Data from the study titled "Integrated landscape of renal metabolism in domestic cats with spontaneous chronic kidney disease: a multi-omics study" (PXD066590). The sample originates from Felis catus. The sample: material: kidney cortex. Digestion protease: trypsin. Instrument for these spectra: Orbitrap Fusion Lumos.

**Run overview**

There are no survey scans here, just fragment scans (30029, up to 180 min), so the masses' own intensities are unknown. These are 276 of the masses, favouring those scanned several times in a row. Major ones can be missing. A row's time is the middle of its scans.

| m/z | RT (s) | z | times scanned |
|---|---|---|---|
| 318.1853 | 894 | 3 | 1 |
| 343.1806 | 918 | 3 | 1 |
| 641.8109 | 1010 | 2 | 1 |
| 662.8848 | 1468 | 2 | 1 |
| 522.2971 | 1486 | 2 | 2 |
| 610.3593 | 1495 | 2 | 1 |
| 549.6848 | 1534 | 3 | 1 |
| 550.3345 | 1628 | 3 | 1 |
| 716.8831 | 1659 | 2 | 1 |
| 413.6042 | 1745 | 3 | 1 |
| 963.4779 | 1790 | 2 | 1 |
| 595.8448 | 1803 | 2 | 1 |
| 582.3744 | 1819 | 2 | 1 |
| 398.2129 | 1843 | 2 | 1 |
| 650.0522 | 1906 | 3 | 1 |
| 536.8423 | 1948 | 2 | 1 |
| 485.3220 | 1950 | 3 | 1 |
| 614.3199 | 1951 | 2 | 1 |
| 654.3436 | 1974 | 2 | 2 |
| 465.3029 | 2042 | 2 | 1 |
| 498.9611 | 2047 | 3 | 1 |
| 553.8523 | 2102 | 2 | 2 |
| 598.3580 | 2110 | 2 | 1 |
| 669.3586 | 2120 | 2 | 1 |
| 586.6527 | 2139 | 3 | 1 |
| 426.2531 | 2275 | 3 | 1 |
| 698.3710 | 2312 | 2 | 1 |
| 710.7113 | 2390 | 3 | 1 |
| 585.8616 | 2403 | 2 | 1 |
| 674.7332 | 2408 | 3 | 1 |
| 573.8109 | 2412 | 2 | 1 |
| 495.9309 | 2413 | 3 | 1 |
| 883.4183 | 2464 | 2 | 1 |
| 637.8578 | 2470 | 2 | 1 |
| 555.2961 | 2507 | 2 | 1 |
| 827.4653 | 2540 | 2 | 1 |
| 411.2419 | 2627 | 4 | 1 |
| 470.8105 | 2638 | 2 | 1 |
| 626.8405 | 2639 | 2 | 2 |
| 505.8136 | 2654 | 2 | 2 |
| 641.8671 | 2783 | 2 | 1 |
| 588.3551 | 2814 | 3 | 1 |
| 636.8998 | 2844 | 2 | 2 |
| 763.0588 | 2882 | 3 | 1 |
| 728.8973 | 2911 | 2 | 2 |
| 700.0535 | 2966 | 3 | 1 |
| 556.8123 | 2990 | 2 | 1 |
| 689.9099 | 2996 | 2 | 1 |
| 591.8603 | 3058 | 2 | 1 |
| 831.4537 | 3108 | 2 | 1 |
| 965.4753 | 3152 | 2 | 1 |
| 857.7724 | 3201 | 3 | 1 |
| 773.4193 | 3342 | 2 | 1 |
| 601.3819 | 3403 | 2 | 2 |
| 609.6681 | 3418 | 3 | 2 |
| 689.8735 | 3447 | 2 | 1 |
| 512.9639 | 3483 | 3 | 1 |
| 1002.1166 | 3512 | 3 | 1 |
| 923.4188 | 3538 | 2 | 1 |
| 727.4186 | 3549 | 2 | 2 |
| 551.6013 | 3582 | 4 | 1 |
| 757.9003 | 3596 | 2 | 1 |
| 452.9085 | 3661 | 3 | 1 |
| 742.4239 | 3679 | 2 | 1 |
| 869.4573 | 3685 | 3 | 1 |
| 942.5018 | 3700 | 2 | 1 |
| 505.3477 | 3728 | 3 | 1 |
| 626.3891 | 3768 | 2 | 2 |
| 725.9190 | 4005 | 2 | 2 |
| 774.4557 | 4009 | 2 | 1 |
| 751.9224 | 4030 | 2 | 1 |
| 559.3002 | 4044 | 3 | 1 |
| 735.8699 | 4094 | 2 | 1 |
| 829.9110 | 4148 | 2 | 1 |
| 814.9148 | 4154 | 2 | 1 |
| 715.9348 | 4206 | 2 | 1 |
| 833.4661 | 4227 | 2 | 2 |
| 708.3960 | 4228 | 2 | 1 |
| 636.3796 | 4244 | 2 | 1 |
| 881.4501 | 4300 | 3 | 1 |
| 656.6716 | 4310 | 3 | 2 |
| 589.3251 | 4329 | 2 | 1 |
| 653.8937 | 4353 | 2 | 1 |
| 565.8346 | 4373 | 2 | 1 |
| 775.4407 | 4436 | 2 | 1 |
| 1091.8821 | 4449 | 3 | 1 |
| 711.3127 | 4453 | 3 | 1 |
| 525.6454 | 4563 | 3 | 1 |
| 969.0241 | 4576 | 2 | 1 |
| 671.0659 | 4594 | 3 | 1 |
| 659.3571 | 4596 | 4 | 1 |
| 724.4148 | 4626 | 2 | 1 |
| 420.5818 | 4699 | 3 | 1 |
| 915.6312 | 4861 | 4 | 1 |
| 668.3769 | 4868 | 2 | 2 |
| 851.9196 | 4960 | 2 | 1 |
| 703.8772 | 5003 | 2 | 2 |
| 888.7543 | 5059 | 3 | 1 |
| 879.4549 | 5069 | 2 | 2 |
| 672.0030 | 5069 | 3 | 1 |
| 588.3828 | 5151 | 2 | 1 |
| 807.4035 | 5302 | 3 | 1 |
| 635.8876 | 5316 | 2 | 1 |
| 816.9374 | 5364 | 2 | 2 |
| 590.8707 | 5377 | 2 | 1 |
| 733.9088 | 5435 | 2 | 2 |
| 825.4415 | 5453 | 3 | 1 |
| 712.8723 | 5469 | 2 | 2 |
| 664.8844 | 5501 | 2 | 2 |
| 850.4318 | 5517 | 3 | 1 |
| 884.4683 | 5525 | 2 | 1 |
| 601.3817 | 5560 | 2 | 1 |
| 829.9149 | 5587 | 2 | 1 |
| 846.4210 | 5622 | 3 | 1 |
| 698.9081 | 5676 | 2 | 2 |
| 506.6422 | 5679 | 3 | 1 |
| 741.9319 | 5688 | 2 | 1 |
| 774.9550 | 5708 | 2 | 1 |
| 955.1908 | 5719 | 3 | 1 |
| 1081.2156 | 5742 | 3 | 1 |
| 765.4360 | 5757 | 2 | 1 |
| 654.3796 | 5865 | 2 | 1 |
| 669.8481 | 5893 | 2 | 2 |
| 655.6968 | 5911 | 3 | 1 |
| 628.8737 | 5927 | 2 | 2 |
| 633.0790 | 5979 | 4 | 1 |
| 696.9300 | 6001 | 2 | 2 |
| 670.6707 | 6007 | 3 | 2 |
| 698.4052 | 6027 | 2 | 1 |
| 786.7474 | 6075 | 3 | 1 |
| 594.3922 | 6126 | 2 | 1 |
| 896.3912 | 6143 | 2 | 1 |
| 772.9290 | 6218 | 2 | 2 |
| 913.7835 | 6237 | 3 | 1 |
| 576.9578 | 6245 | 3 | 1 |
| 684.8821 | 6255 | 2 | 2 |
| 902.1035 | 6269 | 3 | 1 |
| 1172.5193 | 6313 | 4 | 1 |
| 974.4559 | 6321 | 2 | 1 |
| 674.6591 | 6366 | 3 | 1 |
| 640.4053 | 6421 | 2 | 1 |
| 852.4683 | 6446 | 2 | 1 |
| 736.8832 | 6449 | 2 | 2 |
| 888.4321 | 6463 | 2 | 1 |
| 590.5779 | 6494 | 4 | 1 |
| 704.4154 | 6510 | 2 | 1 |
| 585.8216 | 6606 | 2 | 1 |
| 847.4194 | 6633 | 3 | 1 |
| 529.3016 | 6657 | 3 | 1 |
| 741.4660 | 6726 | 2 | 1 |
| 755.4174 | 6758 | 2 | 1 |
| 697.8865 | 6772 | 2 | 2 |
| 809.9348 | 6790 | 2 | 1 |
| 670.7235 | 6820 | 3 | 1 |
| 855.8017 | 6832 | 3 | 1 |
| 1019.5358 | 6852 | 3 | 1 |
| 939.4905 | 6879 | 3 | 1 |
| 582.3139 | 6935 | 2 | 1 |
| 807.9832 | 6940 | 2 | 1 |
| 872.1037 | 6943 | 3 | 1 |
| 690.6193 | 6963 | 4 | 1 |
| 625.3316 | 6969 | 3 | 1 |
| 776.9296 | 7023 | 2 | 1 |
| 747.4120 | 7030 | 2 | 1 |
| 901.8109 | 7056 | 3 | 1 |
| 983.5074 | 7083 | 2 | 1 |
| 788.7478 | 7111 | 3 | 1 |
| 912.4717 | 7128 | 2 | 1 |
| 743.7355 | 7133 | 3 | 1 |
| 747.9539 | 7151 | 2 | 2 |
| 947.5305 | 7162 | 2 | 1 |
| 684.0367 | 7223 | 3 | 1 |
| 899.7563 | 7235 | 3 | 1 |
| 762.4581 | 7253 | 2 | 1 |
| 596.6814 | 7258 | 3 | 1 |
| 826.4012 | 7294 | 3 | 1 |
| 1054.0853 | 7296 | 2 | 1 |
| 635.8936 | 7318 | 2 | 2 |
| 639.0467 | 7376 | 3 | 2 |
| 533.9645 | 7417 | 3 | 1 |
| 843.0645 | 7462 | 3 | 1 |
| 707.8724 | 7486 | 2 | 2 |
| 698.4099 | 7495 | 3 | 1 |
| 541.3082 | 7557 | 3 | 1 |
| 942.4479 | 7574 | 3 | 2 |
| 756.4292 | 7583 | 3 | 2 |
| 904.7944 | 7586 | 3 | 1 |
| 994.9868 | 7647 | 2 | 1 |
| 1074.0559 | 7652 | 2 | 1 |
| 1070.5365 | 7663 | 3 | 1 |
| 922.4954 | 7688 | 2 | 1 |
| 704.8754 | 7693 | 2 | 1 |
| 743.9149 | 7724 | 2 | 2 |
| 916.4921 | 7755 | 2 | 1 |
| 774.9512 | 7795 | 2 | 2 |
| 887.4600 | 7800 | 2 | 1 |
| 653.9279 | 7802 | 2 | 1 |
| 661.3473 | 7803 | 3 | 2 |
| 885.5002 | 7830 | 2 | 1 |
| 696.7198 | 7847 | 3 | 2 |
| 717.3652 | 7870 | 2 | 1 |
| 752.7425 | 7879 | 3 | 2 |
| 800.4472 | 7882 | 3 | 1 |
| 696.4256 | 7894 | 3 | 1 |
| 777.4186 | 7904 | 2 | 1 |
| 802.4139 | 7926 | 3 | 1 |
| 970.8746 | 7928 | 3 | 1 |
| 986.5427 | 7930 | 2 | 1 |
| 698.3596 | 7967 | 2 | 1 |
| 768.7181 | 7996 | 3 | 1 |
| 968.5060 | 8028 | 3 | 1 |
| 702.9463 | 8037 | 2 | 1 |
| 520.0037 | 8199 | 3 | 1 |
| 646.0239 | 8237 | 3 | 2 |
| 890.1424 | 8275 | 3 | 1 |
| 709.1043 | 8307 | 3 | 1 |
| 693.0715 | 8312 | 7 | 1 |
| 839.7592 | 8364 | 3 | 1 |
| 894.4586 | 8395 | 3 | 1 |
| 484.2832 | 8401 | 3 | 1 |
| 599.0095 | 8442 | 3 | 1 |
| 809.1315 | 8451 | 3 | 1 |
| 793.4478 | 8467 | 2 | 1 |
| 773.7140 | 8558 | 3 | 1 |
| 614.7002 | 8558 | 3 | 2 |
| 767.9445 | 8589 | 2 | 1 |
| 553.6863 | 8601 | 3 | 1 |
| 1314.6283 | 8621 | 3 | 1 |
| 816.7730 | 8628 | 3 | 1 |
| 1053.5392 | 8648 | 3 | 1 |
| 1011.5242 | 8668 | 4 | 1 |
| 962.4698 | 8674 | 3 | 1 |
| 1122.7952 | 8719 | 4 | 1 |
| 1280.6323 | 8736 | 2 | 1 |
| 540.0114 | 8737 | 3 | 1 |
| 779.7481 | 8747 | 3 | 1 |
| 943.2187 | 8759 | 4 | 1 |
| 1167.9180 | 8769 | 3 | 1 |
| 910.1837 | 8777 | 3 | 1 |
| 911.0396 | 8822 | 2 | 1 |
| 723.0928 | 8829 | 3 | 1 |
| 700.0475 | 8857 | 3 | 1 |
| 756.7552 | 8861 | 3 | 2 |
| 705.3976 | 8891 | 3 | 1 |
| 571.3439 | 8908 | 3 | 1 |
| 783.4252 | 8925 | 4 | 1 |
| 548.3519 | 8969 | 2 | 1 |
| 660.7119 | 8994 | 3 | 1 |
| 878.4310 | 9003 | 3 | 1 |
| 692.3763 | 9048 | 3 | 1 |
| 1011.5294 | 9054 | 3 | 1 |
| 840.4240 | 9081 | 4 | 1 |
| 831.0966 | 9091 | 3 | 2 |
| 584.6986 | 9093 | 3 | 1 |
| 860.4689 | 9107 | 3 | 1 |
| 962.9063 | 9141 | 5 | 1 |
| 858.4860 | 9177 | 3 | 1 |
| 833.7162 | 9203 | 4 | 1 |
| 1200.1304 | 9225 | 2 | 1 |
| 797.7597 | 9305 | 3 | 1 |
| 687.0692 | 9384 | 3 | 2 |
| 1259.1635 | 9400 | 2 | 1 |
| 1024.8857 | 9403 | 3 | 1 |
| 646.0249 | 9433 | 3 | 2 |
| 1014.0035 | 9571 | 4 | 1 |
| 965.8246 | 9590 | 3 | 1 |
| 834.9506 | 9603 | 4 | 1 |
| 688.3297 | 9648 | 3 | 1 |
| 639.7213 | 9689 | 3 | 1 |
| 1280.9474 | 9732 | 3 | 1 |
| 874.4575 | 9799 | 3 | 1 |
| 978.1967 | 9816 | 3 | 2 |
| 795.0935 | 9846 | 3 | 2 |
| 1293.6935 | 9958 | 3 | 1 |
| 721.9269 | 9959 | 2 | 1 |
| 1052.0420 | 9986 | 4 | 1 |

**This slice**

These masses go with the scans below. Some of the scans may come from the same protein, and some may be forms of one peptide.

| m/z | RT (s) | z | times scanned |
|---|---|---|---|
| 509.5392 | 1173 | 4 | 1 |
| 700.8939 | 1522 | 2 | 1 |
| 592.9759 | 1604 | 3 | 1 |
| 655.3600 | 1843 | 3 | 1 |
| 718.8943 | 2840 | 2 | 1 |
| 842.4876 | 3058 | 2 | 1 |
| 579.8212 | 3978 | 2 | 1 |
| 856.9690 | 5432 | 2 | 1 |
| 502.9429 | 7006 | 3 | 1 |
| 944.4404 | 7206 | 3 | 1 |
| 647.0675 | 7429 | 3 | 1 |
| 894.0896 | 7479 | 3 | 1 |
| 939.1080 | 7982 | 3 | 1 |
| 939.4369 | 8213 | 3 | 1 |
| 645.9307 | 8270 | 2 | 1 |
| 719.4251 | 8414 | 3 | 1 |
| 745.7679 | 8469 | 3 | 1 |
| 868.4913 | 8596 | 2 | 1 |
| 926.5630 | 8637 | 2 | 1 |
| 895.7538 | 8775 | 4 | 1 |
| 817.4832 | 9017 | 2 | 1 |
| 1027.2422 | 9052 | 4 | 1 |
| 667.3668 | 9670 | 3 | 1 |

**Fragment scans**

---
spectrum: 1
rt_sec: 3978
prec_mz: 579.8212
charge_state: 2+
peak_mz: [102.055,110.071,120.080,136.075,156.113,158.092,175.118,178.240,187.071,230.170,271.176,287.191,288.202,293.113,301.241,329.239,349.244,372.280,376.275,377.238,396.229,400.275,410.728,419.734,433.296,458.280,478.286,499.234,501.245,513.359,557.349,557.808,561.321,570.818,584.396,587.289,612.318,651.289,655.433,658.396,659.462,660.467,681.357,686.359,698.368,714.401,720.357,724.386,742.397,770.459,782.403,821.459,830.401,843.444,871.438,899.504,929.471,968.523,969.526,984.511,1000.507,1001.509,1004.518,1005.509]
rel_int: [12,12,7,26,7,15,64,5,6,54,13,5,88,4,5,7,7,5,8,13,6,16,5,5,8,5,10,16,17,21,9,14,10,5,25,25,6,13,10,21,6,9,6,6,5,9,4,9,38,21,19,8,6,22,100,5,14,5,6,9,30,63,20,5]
Call: [TMT6plex]-FTTYEIR [probable, 90%]
Assigned peaks:
imm(E) 102.055
imm(F) 120.080
imm(Y) 136.075
y1-NH3 158.092
y1 175.118
tag ion 230.170
y2-NH3 271.176
y2 288.202
int YE 293.113
a1 349.244
b1 377.238
b2 478.286
b3-H2O 561.321
prec-H2O 2+ 570.818
y5 681.357
a4 714.401
b4-H2O 724.386
b4 742.397
y6 782.403
a5 843.444
b5 871.438

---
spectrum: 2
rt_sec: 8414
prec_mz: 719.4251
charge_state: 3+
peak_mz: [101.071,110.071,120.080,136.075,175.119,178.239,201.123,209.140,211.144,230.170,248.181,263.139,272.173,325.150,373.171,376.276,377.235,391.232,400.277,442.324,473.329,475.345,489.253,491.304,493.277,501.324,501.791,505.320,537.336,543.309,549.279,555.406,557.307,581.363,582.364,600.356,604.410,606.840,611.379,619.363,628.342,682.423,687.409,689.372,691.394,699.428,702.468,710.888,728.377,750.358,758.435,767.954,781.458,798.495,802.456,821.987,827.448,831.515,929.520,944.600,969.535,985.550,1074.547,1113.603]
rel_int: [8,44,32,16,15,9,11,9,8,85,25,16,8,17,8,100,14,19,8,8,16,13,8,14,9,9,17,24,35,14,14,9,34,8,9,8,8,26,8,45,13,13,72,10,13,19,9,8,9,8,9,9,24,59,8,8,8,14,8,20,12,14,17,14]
Call: [TMT6plex]-HGLPFFGQVLLVNEK[TMT6plex] [secure, 99%]
Assigned peaks:
imm(Q) 101.071
imm(H) 110.071
imm(F) 120.080
tag ion 230.170
y1 376.276
b5 2+ 391.232
b7 2+ 493.277
y2 505.320
b3 537.336
b8 2+ 557.307
b9 2+ 606.840
y3 619.363
b5 781.458
y5 831.515
y6 944.600
b7 985.550
b8 1113.603

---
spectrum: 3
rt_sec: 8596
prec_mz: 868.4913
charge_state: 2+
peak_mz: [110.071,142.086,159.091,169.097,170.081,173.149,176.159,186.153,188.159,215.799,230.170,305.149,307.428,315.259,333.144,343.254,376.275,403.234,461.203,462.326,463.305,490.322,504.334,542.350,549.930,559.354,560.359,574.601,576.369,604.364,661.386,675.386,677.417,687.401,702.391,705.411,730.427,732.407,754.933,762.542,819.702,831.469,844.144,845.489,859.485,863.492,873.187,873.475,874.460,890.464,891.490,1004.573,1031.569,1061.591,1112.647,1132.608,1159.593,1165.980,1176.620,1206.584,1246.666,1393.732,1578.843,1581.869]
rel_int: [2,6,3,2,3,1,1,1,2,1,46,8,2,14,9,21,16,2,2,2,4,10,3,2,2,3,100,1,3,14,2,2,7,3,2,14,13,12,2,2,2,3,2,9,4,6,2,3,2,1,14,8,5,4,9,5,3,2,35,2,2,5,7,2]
Call: [TMT6plex]-IFNTWLGDPSK[TMT6plex] [secure, 99%]
Assigned peaks:
imm(W) 159.091
tag ion 230.170
a1 315.259
b1 343.254
y1 376.275
a2 462.326
y2 463.305
b2 490.322
y3-H2O 542.350
y3 560.359
a3 576.369
b3 604.364
y4 675.386
a4 677.417
b4-H2O 687.401
b4 705.411
y5 732.407
y6 845.489
prec-H2O 2+ 859.485
a5 863.492
b5-H2O 873.475
b5-NH3 874.460
b5 891.490
b6 1004.573
y7 1031.569
b7 1061.591
y8 1132.608
b8-NH3 1159.593
b8 1176.620
y9 1246.666
y10 1393.732

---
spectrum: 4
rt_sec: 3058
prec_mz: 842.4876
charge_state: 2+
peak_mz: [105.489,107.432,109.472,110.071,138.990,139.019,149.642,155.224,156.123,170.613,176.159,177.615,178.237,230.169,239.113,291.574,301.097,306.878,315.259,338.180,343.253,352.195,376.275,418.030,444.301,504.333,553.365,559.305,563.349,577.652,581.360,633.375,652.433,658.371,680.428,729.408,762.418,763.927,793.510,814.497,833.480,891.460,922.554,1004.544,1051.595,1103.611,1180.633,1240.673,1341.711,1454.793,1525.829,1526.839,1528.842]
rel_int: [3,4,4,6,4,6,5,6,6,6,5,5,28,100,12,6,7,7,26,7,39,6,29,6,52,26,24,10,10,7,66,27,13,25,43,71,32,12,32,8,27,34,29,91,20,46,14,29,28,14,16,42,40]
Call: [TMT6plex]-LTHVLEEEQK[TMT6plex] [secure, 99%]
Assigned peaks:
imm(H) 110.071
tag ion 230.169
int TH 239.113
a1 315.259
int THV 338.180
b1 343.253
y1 376.275
b2 444.301
y2 504.333
a3 553.365
b3-H2O 563.349
b3 581.360
y3 633.375
a4 652.433
b4 680.428
y4 762.418
b5 793.510
prec-H2O 2+ 833.480
y5 891.460
b6 922.554
y6 1004.544
b7 1051.595
y7 1103.611
b8 1180.633
y8 1240.673
y9 1341.711

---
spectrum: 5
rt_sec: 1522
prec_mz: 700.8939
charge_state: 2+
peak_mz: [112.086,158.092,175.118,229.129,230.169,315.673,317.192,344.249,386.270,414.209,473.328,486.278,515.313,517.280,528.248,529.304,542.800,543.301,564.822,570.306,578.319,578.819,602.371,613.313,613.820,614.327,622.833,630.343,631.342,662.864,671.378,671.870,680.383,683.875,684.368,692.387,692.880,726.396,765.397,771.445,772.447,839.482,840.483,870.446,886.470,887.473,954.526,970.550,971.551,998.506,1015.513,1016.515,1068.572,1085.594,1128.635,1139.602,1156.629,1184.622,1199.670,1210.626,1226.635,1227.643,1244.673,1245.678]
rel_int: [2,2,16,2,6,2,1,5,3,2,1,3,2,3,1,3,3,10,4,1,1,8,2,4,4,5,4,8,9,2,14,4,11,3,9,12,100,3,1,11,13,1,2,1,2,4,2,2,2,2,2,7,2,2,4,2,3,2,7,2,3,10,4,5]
Call: [TMT6plex]-REDLLNNAAR [secure, 99%]
Assigned peaks:
imm(R-NH3) 112.086
y1-NH3 158.092
y1 175.118
y2-NH3 229.129
tag ion 230.169
y3 317.192
b1 386.270
y4-NH3 414.209
b2 515.313
y5-NH3 528.248
b7 2+ 542.800
b8 2+ 578.319
b3-NH3 613.313
b3 630.343
b4-NH3 726.396
y7 771.445
b5-NH3 839.482
y8 886.470
b6 970.550
y9 1015.513

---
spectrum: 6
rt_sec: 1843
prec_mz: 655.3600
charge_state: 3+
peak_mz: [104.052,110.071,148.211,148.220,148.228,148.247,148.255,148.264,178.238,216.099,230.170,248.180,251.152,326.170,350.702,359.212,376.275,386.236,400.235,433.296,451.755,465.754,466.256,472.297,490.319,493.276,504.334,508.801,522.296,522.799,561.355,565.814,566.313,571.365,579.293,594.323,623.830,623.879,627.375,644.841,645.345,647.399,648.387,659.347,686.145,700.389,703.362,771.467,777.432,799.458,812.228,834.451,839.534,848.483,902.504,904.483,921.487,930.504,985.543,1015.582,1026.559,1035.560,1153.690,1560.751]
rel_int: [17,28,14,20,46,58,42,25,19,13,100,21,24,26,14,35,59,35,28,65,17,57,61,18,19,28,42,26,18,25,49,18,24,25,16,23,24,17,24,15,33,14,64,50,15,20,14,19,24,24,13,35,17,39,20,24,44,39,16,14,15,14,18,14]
Call: [TMT6plex]-RDQAVMISGESGAGK[TMT6plex] [secure, 99%]
Assigned peaks:
imm(M) 104.052
int SGA 216.099
tag ion 230.170
b2 2+ 251.152
b4 2+ 350.702
y1 376.275
b5 2+ 400.235
y2 433.296
b6 2+ 465.754
b6 2+ isotope 466.256
y3 504.334
b7 2+ 522.296
y4 561.355
b8 2+ 565.814
b8 2+ isotope 566.313
b9 2+ 594.323
y11-H2O 2+ 623.830
y5 648.387
b4 700.389
a5 771.467
y6 777.432
b5 799.458
y7 834.451
a6 902.504
y8 921.487
b6 930.504
b7-NH3 1026.559

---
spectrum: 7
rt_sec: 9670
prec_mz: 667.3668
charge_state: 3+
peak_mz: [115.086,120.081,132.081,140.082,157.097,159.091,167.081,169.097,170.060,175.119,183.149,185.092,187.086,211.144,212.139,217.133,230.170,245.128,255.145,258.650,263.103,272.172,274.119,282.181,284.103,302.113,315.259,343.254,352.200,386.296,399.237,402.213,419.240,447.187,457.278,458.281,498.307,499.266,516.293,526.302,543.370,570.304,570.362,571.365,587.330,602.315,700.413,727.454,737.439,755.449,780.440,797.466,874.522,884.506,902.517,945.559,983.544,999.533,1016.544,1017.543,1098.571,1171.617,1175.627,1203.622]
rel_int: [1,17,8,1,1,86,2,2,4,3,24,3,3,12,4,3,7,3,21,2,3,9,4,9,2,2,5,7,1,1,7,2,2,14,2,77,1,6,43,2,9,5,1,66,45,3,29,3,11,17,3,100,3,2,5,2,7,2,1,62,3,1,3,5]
Call: [TMT6plex]-IDIPSFDWPIAPFPR [secure, 99%]
Assigned peaks:
imm(F) 120.081
int PS-CO 157.097
imm(W) 159.091
int PS-H2O 167.081
int AP 169.097
y1 175.119
int IP-CO 183.149
int PS 185.092
int IP 211.144
int PF-CO 217.133
tag ion 230.170
int PF 245.128
y2-NH3 255.145
y4 2+ 258.650
int FD 263.103
y2 272.172
int DW-CO 274.119
int PIA 282.181
int DW 302.113
a1 315.259
b1 343.254
y7 2+ 399.237
y3-NH3 402.213
y3 419.240
int PSFD 447.187
b2 458.281
y4-NH3 499.266
y4 516.293
int PIAPF 526.302
a3 543.370
y5-NH3 570.304
b3 571.365
y5 587.330
y6 700.413
a5 727.454
b5-H2O 737.439
b5 755.449
y7-NH3 780.440
y7 797.466
a6 874.522
b6-H2O 884.506
b6 902.517
y8 983.544
b7-H2O 999.533
b7 1017.543
y9 1098.571
a8 1175.627
b8 1203.622

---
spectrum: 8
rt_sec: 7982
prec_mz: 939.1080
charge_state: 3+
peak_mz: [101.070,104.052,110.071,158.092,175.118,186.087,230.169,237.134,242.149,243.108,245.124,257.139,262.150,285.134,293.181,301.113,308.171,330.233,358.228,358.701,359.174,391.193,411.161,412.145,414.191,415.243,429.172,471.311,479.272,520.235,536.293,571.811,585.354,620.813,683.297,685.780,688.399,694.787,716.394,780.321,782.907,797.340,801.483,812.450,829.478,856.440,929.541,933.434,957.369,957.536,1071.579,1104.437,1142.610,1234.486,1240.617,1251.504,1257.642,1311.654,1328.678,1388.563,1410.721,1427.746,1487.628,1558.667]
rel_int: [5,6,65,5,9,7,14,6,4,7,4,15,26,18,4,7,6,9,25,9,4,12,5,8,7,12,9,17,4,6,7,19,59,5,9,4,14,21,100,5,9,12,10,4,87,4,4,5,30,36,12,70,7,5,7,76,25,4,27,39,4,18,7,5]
Call: [TMT6plex]-QLNMIQNADAVHFFC[Carbamidomethyl]NYEESR [secure, 99%]
Assigned peaks:
imm(Q) 101.070
imm(M) 104.052
imm(H) 110.071
y1-NH3 158.092
y1 175.118
int NA 186.087
tag ion 230.169
int VH 237.134
int IQ 242.149
int QN 243.108
y2-NH3 245.124
int HF-CO 257.139
y2 262.150
int HF 285.134
int NAD 301.113
int AVH 308.171
a1 330.233
b1 358.228
int LNM 359.174
y3 391.193
int QNAD 429.172
b2 471.311
y4 520.235
b3 585.354
y5 683.297
y10-H2O 2+ 685.780
a4 688.399
y10 2+ 694.787
b4 716.394
y6-NH3 780.321
b12 2+ 782.907
y6 797.340
a5 801.483
b5-NH3 812.450
b5 829.478
b13 2+ 856.440
a6 929.541
prec-NH3 3+ 933.434
y7 957.369
b6 957.536
b7 1071.579
y8 1104.437
b8 1142.610
y9-NH3 1234.486
b9-NH3 1240.617
y9 1251.504
b9 1257.642
b10-NH3 1311.654
b10 1328.678
y10 1388.563
b11-NH3 1410.721
b11 1427.746
y11 1487.628
y12 1558.667

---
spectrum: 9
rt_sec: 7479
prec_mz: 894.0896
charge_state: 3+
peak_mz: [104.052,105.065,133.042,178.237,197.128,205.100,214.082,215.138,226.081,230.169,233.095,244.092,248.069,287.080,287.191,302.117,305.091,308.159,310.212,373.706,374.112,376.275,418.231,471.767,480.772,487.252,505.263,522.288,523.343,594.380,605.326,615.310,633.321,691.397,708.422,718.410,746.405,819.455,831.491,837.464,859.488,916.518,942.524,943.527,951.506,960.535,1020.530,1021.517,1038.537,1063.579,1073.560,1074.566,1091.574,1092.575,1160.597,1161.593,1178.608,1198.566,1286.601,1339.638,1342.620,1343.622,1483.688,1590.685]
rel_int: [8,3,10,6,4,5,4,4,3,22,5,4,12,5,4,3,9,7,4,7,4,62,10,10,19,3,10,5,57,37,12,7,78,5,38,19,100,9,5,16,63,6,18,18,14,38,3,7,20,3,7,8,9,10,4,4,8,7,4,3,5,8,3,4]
Call: [TMT6plex]-GMSQLITMSC[Carbamidomethyl]GSC[Carbamidomethyl]SNENAFK[TMT6plex] [secure, 99%]
Assigned peaks:
imm(M) 104.052
imm(C(cam)) 133.042
int IT-H2O 197.128
int TM-CO 205.100
int IT 215.138
int NE-H2O 226.081
tag ion 230.169
int TM 233.095
int NE 244.092
int SC[Carbamidomethyl] 248.069
int SC[Carbamidomethyl]G-H2O 287.080
b1 287.191
int SC[Carbamidomethyl]G 305.091
y1 376.275
b2 418.231
b3-H2O 487.252
b3 505.263
y2 523.343
y3 594.380
a4 605.326
b4-H2O 615.310
b4 633.321
y4-NH3 691.397
y4 708.422
a5 718.410
b5 746.405
y5-H2O 819.455
a6 831.491
y5 837.464
b6 859.488
b7-H2O 942.524
b7-H2O isotope 943.527
y6 951.506
b7 960.535
y7-H2O 1020.530
y7-NH3 1021.517
y7 1038.537
a8 1063.579
b8-H2O 1073.560
b8-H2O isotope 1074.566
b8 1091.574
b8 isotope 1092.575
b9-H2O 1160.597
b9-H2O isotope 1161.593
b9 1178.608
y8 1198.566
y10 1342.620
y10 isotope 1343.622

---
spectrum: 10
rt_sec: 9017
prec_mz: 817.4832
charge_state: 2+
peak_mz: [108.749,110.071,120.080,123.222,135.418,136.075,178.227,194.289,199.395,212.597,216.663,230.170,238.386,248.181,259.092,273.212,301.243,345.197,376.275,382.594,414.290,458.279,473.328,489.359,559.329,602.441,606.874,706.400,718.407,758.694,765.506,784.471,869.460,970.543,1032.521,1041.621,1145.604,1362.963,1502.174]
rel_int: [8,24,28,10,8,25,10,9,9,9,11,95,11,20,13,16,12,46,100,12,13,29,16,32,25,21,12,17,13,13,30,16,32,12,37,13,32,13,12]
Call: [TMT6plex]-DLTFYYLIK[TMT6plex] [secure, 99%]
Assigned peaks:
imm(F) 120.080
imm(Y) 136.075
tag ion 230.170
b1 345.197
y1 376.275
b2 458.279
y2 489.359
b3 559.329
y3 602.441
b4 706.400
y4 765.506
b5 869.460
b6 1032.521
b7 1145.604

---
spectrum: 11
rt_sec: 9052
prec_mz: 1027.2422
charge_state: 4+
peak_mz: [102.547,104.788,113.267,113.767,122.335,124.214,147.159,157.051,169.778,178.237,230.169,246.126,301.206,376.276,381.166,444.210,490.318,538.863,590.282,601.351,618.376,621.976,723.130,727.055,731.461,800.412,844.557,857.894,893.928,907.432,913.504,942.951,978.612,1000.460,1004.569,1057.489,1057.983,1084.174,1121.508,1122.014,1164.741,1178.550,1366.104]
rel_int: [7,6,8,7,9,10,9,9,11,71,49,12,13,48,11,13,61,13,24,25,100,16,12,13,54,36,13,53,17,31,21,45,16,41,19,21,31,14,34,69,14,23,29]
Call: [TMT6plex]-AC[Carbamidomethyl]EPIIQNFC[Carbamidomethyl]HDVADNQIDSGDLMEC[Carbamidomethyl]LIQNK[TMT6plex] [secure, 99%]
Assigned peaks:
tag ion 230.169
b1 301.206
y1 376.276
int QIDS 444.210
y2 490.318
b3 590.282
y3-NH3 601.351
y3 618.376
y4 731.461
b5 800.412
y5 844.557
b12 2+ 857.894
b13 2+ 907.432
b6 913.504
b14 2+ 942.951
b15 2+ 1000.460
y6 1004.569
b16 2+ 1057.489
b16 2+ isotope 1057.983
b17 2+ 1121.508
b17 2+ isotope 1122.014

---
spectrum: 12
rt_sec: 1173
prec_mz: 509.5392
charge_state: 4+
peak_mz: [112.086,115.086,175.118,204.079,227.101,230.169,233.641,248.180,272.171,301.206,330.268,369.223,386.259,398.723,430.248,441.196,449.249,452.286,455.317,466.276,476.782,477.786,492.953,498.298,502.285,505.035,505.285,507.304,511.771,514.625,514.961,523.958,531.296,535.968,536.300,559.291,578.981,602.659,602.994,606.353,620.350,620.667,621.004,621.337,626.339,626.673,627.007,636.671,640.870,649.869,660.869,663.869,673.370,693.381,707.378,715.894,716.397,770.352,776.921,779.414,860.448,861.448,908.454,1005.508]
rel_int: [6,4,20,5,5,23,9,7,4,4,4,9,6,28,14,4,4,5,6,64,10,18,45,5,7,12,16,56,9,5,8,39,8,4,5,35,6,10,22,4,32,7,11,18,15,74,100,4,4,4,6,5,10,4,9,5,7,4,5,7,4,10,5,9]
Call: [TMT6plex]-AEEPK[TMT6plex]PESSRPPPR [secure, 99%]
Assigned peaks:
imm(R-NH3) 112.086
y1 175.118
int EP 227.101
tag ion 230.169
y4 2+ 233.641
y2 272.171
b1 301.206
y3 369.223
y7 2+ 398.723
b2 430.248
y4-NH3 449.249
int PK[TMT6plex] 455.317
y4 466.276
y11 3+ 492.953
b5-H2O 2+ 498.298
prec-H2O 4+ 505.035
prec-NH3 4+ 505.285
b5 2+ 507.304
y9 2+ 511.771
b10 3+ 523.958
a3 531.296
y12 3+ 535.968
y12 3+ isotope 536.300
b3 559.291
y13 3+ 578.981
b7 2+ 620.350
b13 3+ 621.004
b13 3+ isotope 621.337
b8 2+ 663.869
b9 2+ 707.378
b10-NH3 2+ 776.921
y7-NH3 779.414
y8-NH3 908.454
y9-NH3 1005.508

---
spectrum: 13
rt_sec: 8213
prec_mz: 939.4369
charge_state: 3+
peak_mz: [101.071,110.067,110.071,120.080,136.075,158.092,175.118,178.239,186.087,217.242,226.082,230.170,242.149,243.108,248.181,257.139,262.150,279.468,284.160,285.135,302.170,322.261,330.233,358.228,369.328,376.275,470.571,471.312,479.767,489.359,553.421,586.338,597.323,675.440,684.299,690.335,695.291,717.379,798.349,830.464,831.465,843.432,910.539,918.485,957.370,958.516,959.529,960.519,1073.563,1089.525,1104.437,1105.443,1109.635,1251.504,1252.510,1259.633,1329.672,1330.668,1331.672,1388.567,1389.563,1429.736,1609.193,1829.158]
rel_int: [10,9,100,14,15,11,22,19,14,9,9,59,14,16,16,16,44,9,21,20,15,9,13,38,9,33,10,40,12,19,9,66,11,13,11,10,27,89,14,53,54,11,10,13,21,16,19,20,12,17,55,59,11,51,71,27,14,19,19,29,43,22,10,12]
Compared with scan 8, this peptide measures about 0.99 Da heavier. Shared peaks include that scan's b1, b2, y1, y2, y7, y8, y9 and y10. Shifted by that mass: that scan's b3 to 586.338, b4 to 717.379, b5 to 830.464, b6 to 958.516, b10 to 1329.672.
Call: [TMT6plex]-QLN[Deamidated]MIQNADAVHFFC[Carbamidomethyl]NYEESR [secure, 99%]
Assigned peaks:
imm(Q) 101.071
imm(H) 110.071
imm(F) 120.080
imm(Y) 136.075
y1-NH3 158.092
y1 175.118
int NA 186.087
tag ion 230.170
int IQ 242.149
int QN 243.108
int HF-CO 257.139
y2 262.150
int HF 285.135
a1 330.233
b1 358.228
b2 471.312
b3 586.338
b4 717.379
b5 830.464
b5 isotope 831.465
y7 957.370
b6 958.516
y8 1104.437
y8 isotope 1105.443
y9 1251.504
y9 isotope 1252.510
b10 1329.672
b10 isotope 1330.668
b10 2nd isotope 1331.672
y10 1388.567
y10 isotope 1389.563

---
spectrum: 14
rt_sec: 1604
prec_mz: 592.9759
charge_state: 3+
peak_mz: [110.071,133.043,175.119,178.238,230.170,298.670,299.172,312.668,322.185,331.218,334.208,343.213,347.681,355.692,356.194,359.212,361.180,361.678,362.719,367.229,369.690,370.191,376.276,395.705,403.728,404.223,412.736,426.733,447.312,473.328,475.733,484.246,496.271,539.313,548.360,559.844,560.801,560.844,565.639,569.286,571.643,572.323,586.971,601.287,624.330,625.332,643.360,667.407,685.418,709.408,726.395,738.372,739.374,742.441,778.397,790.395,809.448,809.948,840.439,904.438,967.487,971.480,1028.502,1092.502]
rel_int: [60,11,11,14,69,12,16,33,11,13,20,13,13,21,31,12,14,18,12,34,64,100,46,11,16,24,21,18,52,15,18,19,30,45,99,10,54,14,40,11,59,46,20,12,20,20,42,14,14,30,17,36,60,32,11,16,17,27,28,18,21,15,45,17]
Call: [TMT6plex]-INDAM[Oxidation]NMGHTAK[TMT6plex] [secure, 99%]
Assigned peaks:
imm(H) 110.071
tag ion 230.170
y4-H2O 2+ 334.208
y4 2+ 343.213
y5-H2O 2+ 362.719
y1 376.276
y2 447.312
y3 548.360
prec-CH4SO 3+ 571.643
b3 572.323
prec-H2O 3+ 586.971
b4 643.360
y4-H2O 667.407
y4 685.418
b5-CH4SO 726.395
y5 742.441
b5 790.395
b6-CH4SO 840.439
b6 904.438
b7-CH4SO 971.480
b8-CH4SO 1028.502
b8 1092.502

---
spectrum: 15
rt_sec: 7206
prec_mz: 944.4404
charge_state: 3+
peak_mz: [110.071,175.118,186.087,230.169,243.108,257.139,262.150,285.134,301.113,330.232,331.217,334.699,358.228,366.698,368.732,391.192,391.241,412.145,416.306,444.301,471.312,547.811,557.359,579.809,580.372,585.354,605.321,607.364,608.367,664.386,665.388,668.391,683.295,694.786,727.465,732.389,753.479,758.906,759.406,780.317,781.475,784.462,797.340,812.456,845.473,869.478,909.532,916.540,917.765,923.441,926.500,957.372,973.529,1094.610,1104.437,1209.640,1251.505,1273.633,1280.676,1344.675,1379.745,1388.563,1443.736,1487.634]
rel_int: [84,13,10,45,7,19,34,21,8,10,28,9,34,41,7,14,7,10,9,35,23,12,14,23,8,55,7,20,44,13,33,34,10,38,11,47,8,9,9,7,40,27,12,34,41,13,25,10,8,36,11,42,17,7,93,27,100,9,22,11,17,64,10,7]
Against scan 8, this peptide measures about 16.00 Da heavier. The peaks in common include that scan's y5, y6, y7, y8, y9, y10, y10 2+ and y11. Shifted by that mass: scan 8's b4 to 732.389, b5 to 845.473, b6 to 973.529, b9 to 1273.633, b10 to 1344.675.
Call: [TMT6plex]-QLNM[Oxidation]IQNADAVHFFC[Carbamidomethyl]NYEESR [secure, 99%]
Assigned peaks:
imm(H) 110.071
y1 175.118
int NA 186.087
tag ion 230.169
int QN 243.108
int HF-CO 257.139
y2 262.150
int HF 285.134
int NAD 301.113
a1 330.232
b1 358.228
y3 391.192
b2 471.312
a3 557.359
b3 585.354
b4-CH4SO 668.391
y5 683.295
y10 2+ 694.786
b4 732.389
y6-NH3 780.317
b5-CH4SO 781.475
y6 797.340
b5 845.473
b6-CH4SO 909.532
y7 957.372
b6 973.529
b8-CH4SO 1094.610
y8 1104.437
b9-CH4SO 1209.640
y9 1251.505
b9 1273.633
b10-CH4SO 1280.676
b10 1344.675
b11-CH4SO 1379.745
y10 1388.563
b11 1443.736
y11 1487.634

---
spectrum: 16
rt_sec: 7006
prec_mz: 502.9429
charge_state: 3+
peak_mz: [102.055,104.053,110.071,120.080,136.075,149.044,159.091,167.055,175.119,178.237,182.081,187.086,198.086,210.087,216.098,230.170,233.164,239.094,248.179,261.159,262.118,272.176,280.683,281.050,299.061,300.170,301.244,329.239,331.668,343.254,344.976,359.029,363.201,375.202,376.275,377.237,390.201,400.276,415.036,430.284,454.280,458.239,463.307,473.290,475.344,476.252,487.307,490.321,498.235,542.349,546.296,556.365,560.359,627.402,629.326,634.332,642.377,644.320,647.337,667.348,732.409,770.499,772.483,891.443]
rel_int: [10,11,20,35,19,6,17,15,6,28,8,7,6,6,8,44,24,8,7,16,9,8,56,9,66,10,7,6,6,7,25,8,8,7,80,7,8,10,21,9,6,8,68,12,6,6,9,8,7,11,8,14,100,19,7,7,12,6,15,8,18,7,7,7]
Relative to scan 3, this peptide measures about 229.16 Da lighter. Recurring here: scan 3's y1, y2, y3 and y5. Shifted by that mass: scan 3's b2 to 261.159, b3 to 375.202, b4 to 476.252.
Call: IFNTWLGDPSK[TMT6plex] [secure, 99%]
Assigned peaks:
imm(F) 120.080
imm(W) 159.091
int NT-H2O 198.086
int NT 216.098
tag ion 230.170
a2 233.164
b2 261.159
int FN 262.118
int WL-CO 272.176
y3 2+ 280.683
int WL 300.170
b3 375.202
y1 376.275
b4-H2O 458.239
y2 463.307
b4 476.252
y3-H2O 542.349
y3 560.359
b5-H2O 644.320
y5 732.409

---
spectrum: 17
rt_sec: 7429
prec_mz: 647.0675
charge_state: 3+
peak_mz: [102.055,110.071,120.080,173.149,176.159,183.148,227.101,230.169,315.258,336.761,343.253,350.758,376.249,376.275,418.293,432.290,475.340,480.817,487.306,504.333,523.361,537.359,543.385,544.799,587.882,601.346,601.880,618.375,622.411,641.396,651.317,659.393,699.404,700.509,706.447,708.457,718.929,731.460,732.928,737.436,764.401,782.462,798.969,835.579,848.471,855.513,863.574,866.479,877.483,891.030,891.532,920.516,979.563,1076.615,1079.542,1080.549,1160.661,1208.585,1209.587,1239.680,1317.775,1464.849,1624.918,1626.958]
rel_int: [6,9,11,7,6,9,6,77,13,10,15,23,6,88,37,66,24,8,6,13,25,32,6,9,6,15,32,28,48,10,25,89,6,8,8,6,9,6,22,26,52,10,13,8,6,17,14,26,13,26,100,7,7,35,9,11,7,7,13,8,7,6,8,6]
Call: [TMT6plex]-LK[TMT6plex]YPLEDFVK[TMT6plex] [secure, 99%]
Assigned peaks:
imm(E) 102.055
imm(F) 120.080
tag ion 230.169
a1 315.258
b1 343.253
b2 2+ 350.758
y1 376.275
b3 2+ 432.290
y2 475.340
b4 2+ 480.817
b5 2+ 537.359
b6 2+ 601.880
int K[TMT6plex]YP 618.375
y3 622.411
prec-NH3 3+ 641.396
b7 2+ 659.393
b2 700.509
int K[TMT6plex]YPL 731.460
b8 2+ 732.928
y4 737.436
b9 2+ 782.462
y9 2+ 798.969
a3 835.579
y5-H2O 848.471
b3 863.574
y5 866.479
y6 979.563
y7 1076.615
y8 1239.680
b7 1317.775
b8 1464.849

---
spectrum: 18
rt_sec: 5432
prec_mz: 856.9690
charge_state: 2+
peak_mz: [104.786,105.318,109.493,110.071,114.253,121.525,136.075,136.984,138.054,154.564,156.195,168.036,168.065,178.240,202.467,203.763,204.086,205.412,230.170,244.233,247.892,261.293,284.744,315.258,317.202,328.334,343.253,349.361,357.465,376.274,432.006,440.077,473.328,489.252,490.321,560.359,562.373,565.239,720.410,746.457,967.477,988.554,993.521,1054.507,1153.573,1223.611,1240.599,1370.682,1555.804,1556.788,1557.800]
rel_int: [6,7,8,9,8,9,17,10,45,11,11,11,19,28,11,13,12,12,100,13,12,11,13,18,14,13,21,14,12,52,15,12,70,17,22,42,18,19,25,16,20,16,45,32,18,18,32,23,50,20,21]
Call: [TMT6plex]-LFTESC[Carbamidomethyl]SVSPK[TMT6plex] [secure, 99%]
Assigned peaks:
tag ion 230.170
a1 315.258
b1 343.253
y1 376.274
y2 473.328
b2 490.321
y3 560.359
b4 720.410
y5 746.457
b6 967.477
y7 993.521
b7 1054.507
b8 1153.573
y9 1223.611
b9 1240.599
y10 1370.682

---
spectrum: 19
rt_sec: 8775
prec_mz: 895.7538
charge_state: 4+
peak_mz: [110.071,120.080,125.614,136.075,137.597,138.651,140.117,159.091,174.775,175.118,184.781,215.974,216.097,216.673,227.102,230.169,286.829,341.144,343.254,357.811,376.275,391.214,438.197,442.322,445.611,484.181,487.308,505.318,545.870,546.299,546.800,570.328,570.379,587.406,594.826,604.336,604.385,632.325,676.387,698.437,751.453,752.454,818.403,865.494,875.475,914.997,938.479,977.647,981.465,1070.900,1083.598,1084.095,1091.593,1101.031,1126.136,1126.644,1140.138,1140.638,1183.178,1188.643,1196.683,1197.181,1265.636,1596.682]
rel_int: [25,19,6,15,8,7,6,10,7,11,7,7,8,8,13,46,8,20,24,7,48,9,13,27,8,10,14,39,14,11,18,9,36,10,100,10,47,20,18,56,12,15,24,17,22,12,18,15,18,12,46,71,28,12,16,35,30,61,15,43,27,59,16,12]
Call: [TMT6plex]-LVQQPQN[Deamidated]ASTFINRPALGILPPENFVEK[TMT6plex] [uncertain, 45%]; or [TMT6plex]-LVQQPQNASTFIN[Deamidated]RPALGILPPENFVEK[TMT6plex] [uncertain, 40%]
Assigned peaks for the leading candidate:
imm(F) 120.080
int PE 227.102
tag ion 230.169
int PQN[Deamidated] 341.144
b1 343.254
y1 376.275
int PPEN 438.197
b2 442.322
y2-H2O 487.308
y2 505.318
y7 2+ 546.299
b3 570.379
y8 2+ 594.826
y3 604.385
b4 698.437
y4 751.453
y5 865.494
b18 2+ 1083.598
b18 2+ isotope 1084.095
y7 1091.593
b19 2+ 1140.138
b19 2+ isotope 1140.638
y8 1188.643
b20 2+ 1196.683
b20 2+ isotope 1197.181

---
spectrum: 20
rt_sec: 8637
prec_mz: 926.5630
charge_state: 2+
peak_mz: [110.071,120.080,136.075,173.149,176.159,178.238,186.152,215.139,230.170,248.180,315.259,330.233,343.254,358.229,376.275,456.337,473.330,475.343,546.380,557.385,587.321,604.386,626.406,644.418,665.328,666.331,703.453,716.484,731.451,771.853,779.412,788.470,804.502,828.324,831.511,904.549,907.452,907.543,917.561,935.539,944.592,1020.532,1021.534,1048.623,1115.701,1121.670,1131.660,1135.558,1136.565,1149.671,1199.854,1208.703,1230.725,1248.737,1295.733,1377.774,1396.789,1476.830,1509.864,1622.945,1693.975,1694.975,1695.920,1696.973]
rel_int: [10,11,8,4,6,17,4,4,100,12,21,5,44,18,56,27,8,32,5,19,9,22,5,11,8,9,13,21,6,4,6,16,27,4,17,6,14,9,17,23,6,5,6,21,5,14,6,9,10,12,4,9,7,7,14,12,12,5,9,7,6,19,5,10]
Call: [TMT6plex]-LLTSSGFITVEVK[TMT6plex] [secure, 99%]
Assigned peaks:
imm(F) 120.080
int LT 215.139
tag ion 230.170
a1 315.259
b1 343.254
y1 376.275
b2 456.337
y2 475.343
b3 557.385
y3 604.386
b4-H2O 626.406
b4 644.418
y4 703.453
b5 731.451
b6 788.470
y5 804.502
a7 907.543
prec-H2O 2+ 917.561
b7 935.539
b8 1048.623
y8 1121.670
b9-H2O 1131.660
b9 1149.671
y9 1208.703
b10-H2O 1230.725
b10 1248.737
y10 1295.733
b11 1377.774
y11 1396.789
y12 1509.864

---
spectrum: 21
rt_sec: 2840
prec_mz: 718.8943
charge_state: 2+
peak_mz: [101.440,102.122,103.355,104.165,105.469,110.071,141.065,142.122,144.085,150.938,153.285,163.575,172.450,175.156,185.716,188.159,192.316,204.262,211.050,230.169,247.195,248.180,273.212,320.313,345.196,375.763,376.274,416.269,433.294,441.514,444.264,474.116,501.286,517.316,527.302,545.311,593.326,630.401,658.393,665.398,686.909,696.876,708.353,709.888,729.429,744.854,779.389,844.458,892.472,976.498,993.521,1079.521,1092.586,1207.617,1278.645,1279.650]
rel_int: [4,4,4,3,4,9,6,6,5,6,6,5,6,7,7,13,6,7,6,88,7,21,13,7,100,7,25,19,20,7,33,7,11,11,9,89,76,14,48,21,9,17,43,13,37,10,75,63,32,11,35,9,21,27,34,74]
Call: [TMT6plex]-DVTIADC[Carbamidomethyl]GK[TMT6plex] [secure, 99%]
Assigned peaks:
tag ion 230.169
b1 345.196
y1 376.274
a2 416.269
y2 433.294
b2 444.264
a3 517.316
b3-H2O 527.302
b3 545.311
y3 593.326
a4 630.401
b4 658.393
y4 708.353
prec-H2O 2+ 709.888
b5 729.429
y5 779.389
b6 844.458
y6 892.472
y7-NH3 976.498
y7 993.521
y8 1092.586

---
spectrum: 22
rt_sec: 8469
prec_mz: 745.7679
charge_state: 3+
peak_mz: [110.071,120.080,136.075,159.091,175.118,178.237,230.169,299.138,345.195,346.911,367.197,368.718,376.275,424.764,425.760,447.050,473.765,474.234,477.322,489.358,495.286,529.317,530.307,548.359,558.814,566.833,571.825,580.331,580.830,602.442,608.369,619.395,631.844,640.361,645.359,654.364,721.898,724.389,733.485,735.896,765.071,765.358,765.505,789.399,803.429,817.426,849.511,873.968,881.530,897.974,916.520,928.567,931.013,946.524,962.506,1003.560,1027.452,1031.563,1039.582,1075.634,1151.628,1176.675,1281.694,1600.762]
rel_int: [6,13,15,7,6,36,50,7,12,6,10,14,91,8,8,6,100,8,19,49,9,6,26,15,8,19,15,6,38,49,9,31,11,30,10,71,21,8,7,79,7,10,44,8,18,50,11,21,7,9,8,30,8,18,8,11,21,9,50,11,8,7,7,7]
Relative to scan 10, the neutral mass is about 601.33 Da heavier. The peaks in common include that scan's b1, y1, y2, y3 and y4.
Call: [TMT6plex]-DEK[TMT6plex]DLTFYYLIK[TMT6plex] [secure, 99%]
Assigned peaks:
imm(F) 120.080
imm(Y) 136.075
tag ion 230.169
b1 345.195
y1 376.275
b4 2+ 473.765
b2 474.234
y2 489.358
b5 2+ 530.307
b6-H2O 2+ 571.825
y7-NH3 2+ 580.331
b6 2+ 580.830
y3 602.442
b7-H2O 2+ 645.359
b7 2+ 654.364
b8 2+ 735.896
y4 765.505
b9 2+ 817.426
b10 2+ 873.968
y10 2+ 881.530
y5 928.567
b4 946.524
y6 1075.634
y7 1176.675

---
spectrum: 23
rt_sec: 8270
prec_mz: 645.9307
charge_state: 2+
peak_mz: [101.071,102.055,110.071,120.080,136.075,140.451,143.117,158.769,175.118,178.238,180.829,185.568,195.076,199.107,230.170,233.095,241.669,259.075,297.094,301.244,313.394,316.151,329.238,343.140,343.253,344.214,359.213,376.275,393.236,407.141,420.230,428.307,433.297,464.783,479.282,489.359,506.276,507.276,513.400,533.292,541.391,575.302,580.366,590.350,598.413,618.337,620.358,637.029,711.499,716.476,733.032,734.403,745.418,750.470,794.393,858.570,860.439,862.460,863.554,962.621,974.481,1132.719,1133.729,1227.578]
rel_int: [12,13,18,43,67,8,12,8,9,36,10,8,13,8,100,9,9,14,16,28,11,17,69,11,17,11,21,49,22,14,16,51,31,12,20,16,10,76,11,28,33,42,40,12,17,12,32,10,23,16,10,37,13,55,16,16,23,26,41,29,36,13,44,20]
Call: [TMT6plex]-VVIGLFGK[TMT6plex] [secure, 99%]
Assigned peaks:
imm(F) 120.080
tag ion 230.170
a1 301.244
b1 329.238
y1 376.275
b2 428.307
y2 433.297
a3 513.400
b3 541.391
y3 580.366
b4 598.413
b5 711.499
y5 750.470
b6 858.570
y6 863.554
y7 962.621

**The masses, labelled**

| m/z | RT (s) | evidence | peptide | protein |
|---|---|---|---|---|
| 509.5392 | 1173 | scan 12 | [TMT6plex]-AEEPK[TMT6plex]PESSRPPPR | COQ9 |
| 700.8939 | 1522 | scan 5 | [TMT6plex]-REDLLNNAAR | ABAT |
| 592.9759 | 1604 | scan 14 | [TMT6plex]-INDAM[Oxidation]NMGHTAK[TMT6plex] | COQ9 |
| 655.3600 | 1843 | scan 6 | [TMT6plex]-RDQAVMISGESGAGK[TMT6plex] | MYO1C |
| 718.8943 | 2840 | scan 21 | [TMT6plex]-DVTIADC[Carbamidomethyl]GK[TMT6plex] | PPIB |
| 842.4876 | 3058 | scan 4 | [TMT6plex]-LTHVLEEEQK[TMT6plex] | COQ9 |
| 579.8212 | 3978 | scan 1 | [TMT6plex]-FTTYEIR | SNX3 |
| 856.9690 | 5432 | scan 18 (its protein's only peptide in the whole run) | [TMT6plex]-LFTESC[Carbamidomethyl]SVSPK[TMT6plex] | TEX264 (rests on one peptide) |
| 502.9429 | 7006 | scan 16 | IFNTWLGDPSK[TMT6plex] | ABAT |
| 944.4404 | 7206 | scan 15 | [TMT6plex]-QLNM[Oxidation]IQNADAVHFFC[Carbamidomethyl]NYEESR | ABAT |
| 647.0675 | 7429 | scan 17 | [TMT6plex]-LK[TMT6plex]YPLEDFVK[TMT6plex] | ABAT |
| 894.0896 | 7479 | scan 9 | [TMT6plex]-GMSQLITMSC[Carbamidomethyl]GSC[Carbamidomethyl]SNENAFK[TMT6plex] | ABAT |
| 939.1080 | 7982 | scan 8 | [TMT6plex]-QLNMIQNADAVHFFC[Carbamidomethyl]NYEESR | ABAT |
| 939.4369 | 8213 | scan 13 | [TMT6plex]-QLN[Deamidated]MIQNADAVHFFC[Carbamidomethyl]NYEESR | ABAT |
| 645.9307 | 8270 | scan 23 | [TMT6plex]-VVIGLFGK[TMT6plex] | PPIB |
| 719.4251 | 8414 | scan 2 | [TMT6plex]-HGLPFFGQVLLVNEK[TMT6plex] | PZP |
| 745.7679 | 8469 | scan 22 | [TMT6plex]-DEK[TMT6plex]DLTFYYLIK[TMT6plex] | PZP |
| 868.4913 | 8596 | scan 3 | [TMT6plex]-IFNTWLGDPSK[TMT6plex] | ABAT |
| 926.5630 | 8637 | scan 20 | [TMT6plex]-LLTSSGFITVEVK[TMT6plex] | PZP |
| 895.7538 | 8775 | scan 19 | [TMT6plex]-LVQQPQN[Deamidated]ASTFINRPALGILPPENFVEK[TMT6plex] (site uncertain) | ABAT |
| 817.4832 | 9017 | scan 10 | [TMT6plex]-DLTFYYLIK[TMT6plex] | PZP |
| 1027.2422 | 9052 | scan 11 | [TMT6plex]-AC[Carbamidomethyl]EPIIQNFC[Carbamidomethyl]HDVADNQIDSGDLMEC[Carbamidomethyl]LIQNK[TMT6plex] | GLG1 |
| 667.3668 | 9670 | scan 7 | [TMT6plex]-IDIPSFDWPIAPFPR | ABAT |

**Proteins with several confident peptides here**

- Scans 2, 10, 20 and 22: 4 peptides of Pregnancy zone protein-like (PZP, A0ABI7YCX2). These scans cover residues 93-105, 359-373 and 487-498 of its 1485 residues.
- Scans 3, 5, 7, 8, 9, 13, 15, 16, 17 and 19: 7 peptides of 4-aminobutyrate aminotransferase, mitochondrial (ABAT, A0ABI7WPM3). These scans cover residues 61-81, 115-142, 154-173, 236-260, 378-388 and 401-410 of its 584 residues.
- Scans 4, 12 and 14: 3 peptides of Ubiquinone biosynthesis protein (COQ9, A0ABI7VW95). These scans cover residues 202-215, 291-300 and 411-422 of its 452 residues.
- Scans 21 and 23: 2 peptides of Peptidyl-prolyl cis-trans isomerase (PPIB, G3XEW6). These scans cover residues 60-67 and 196-204 of its 216 residues.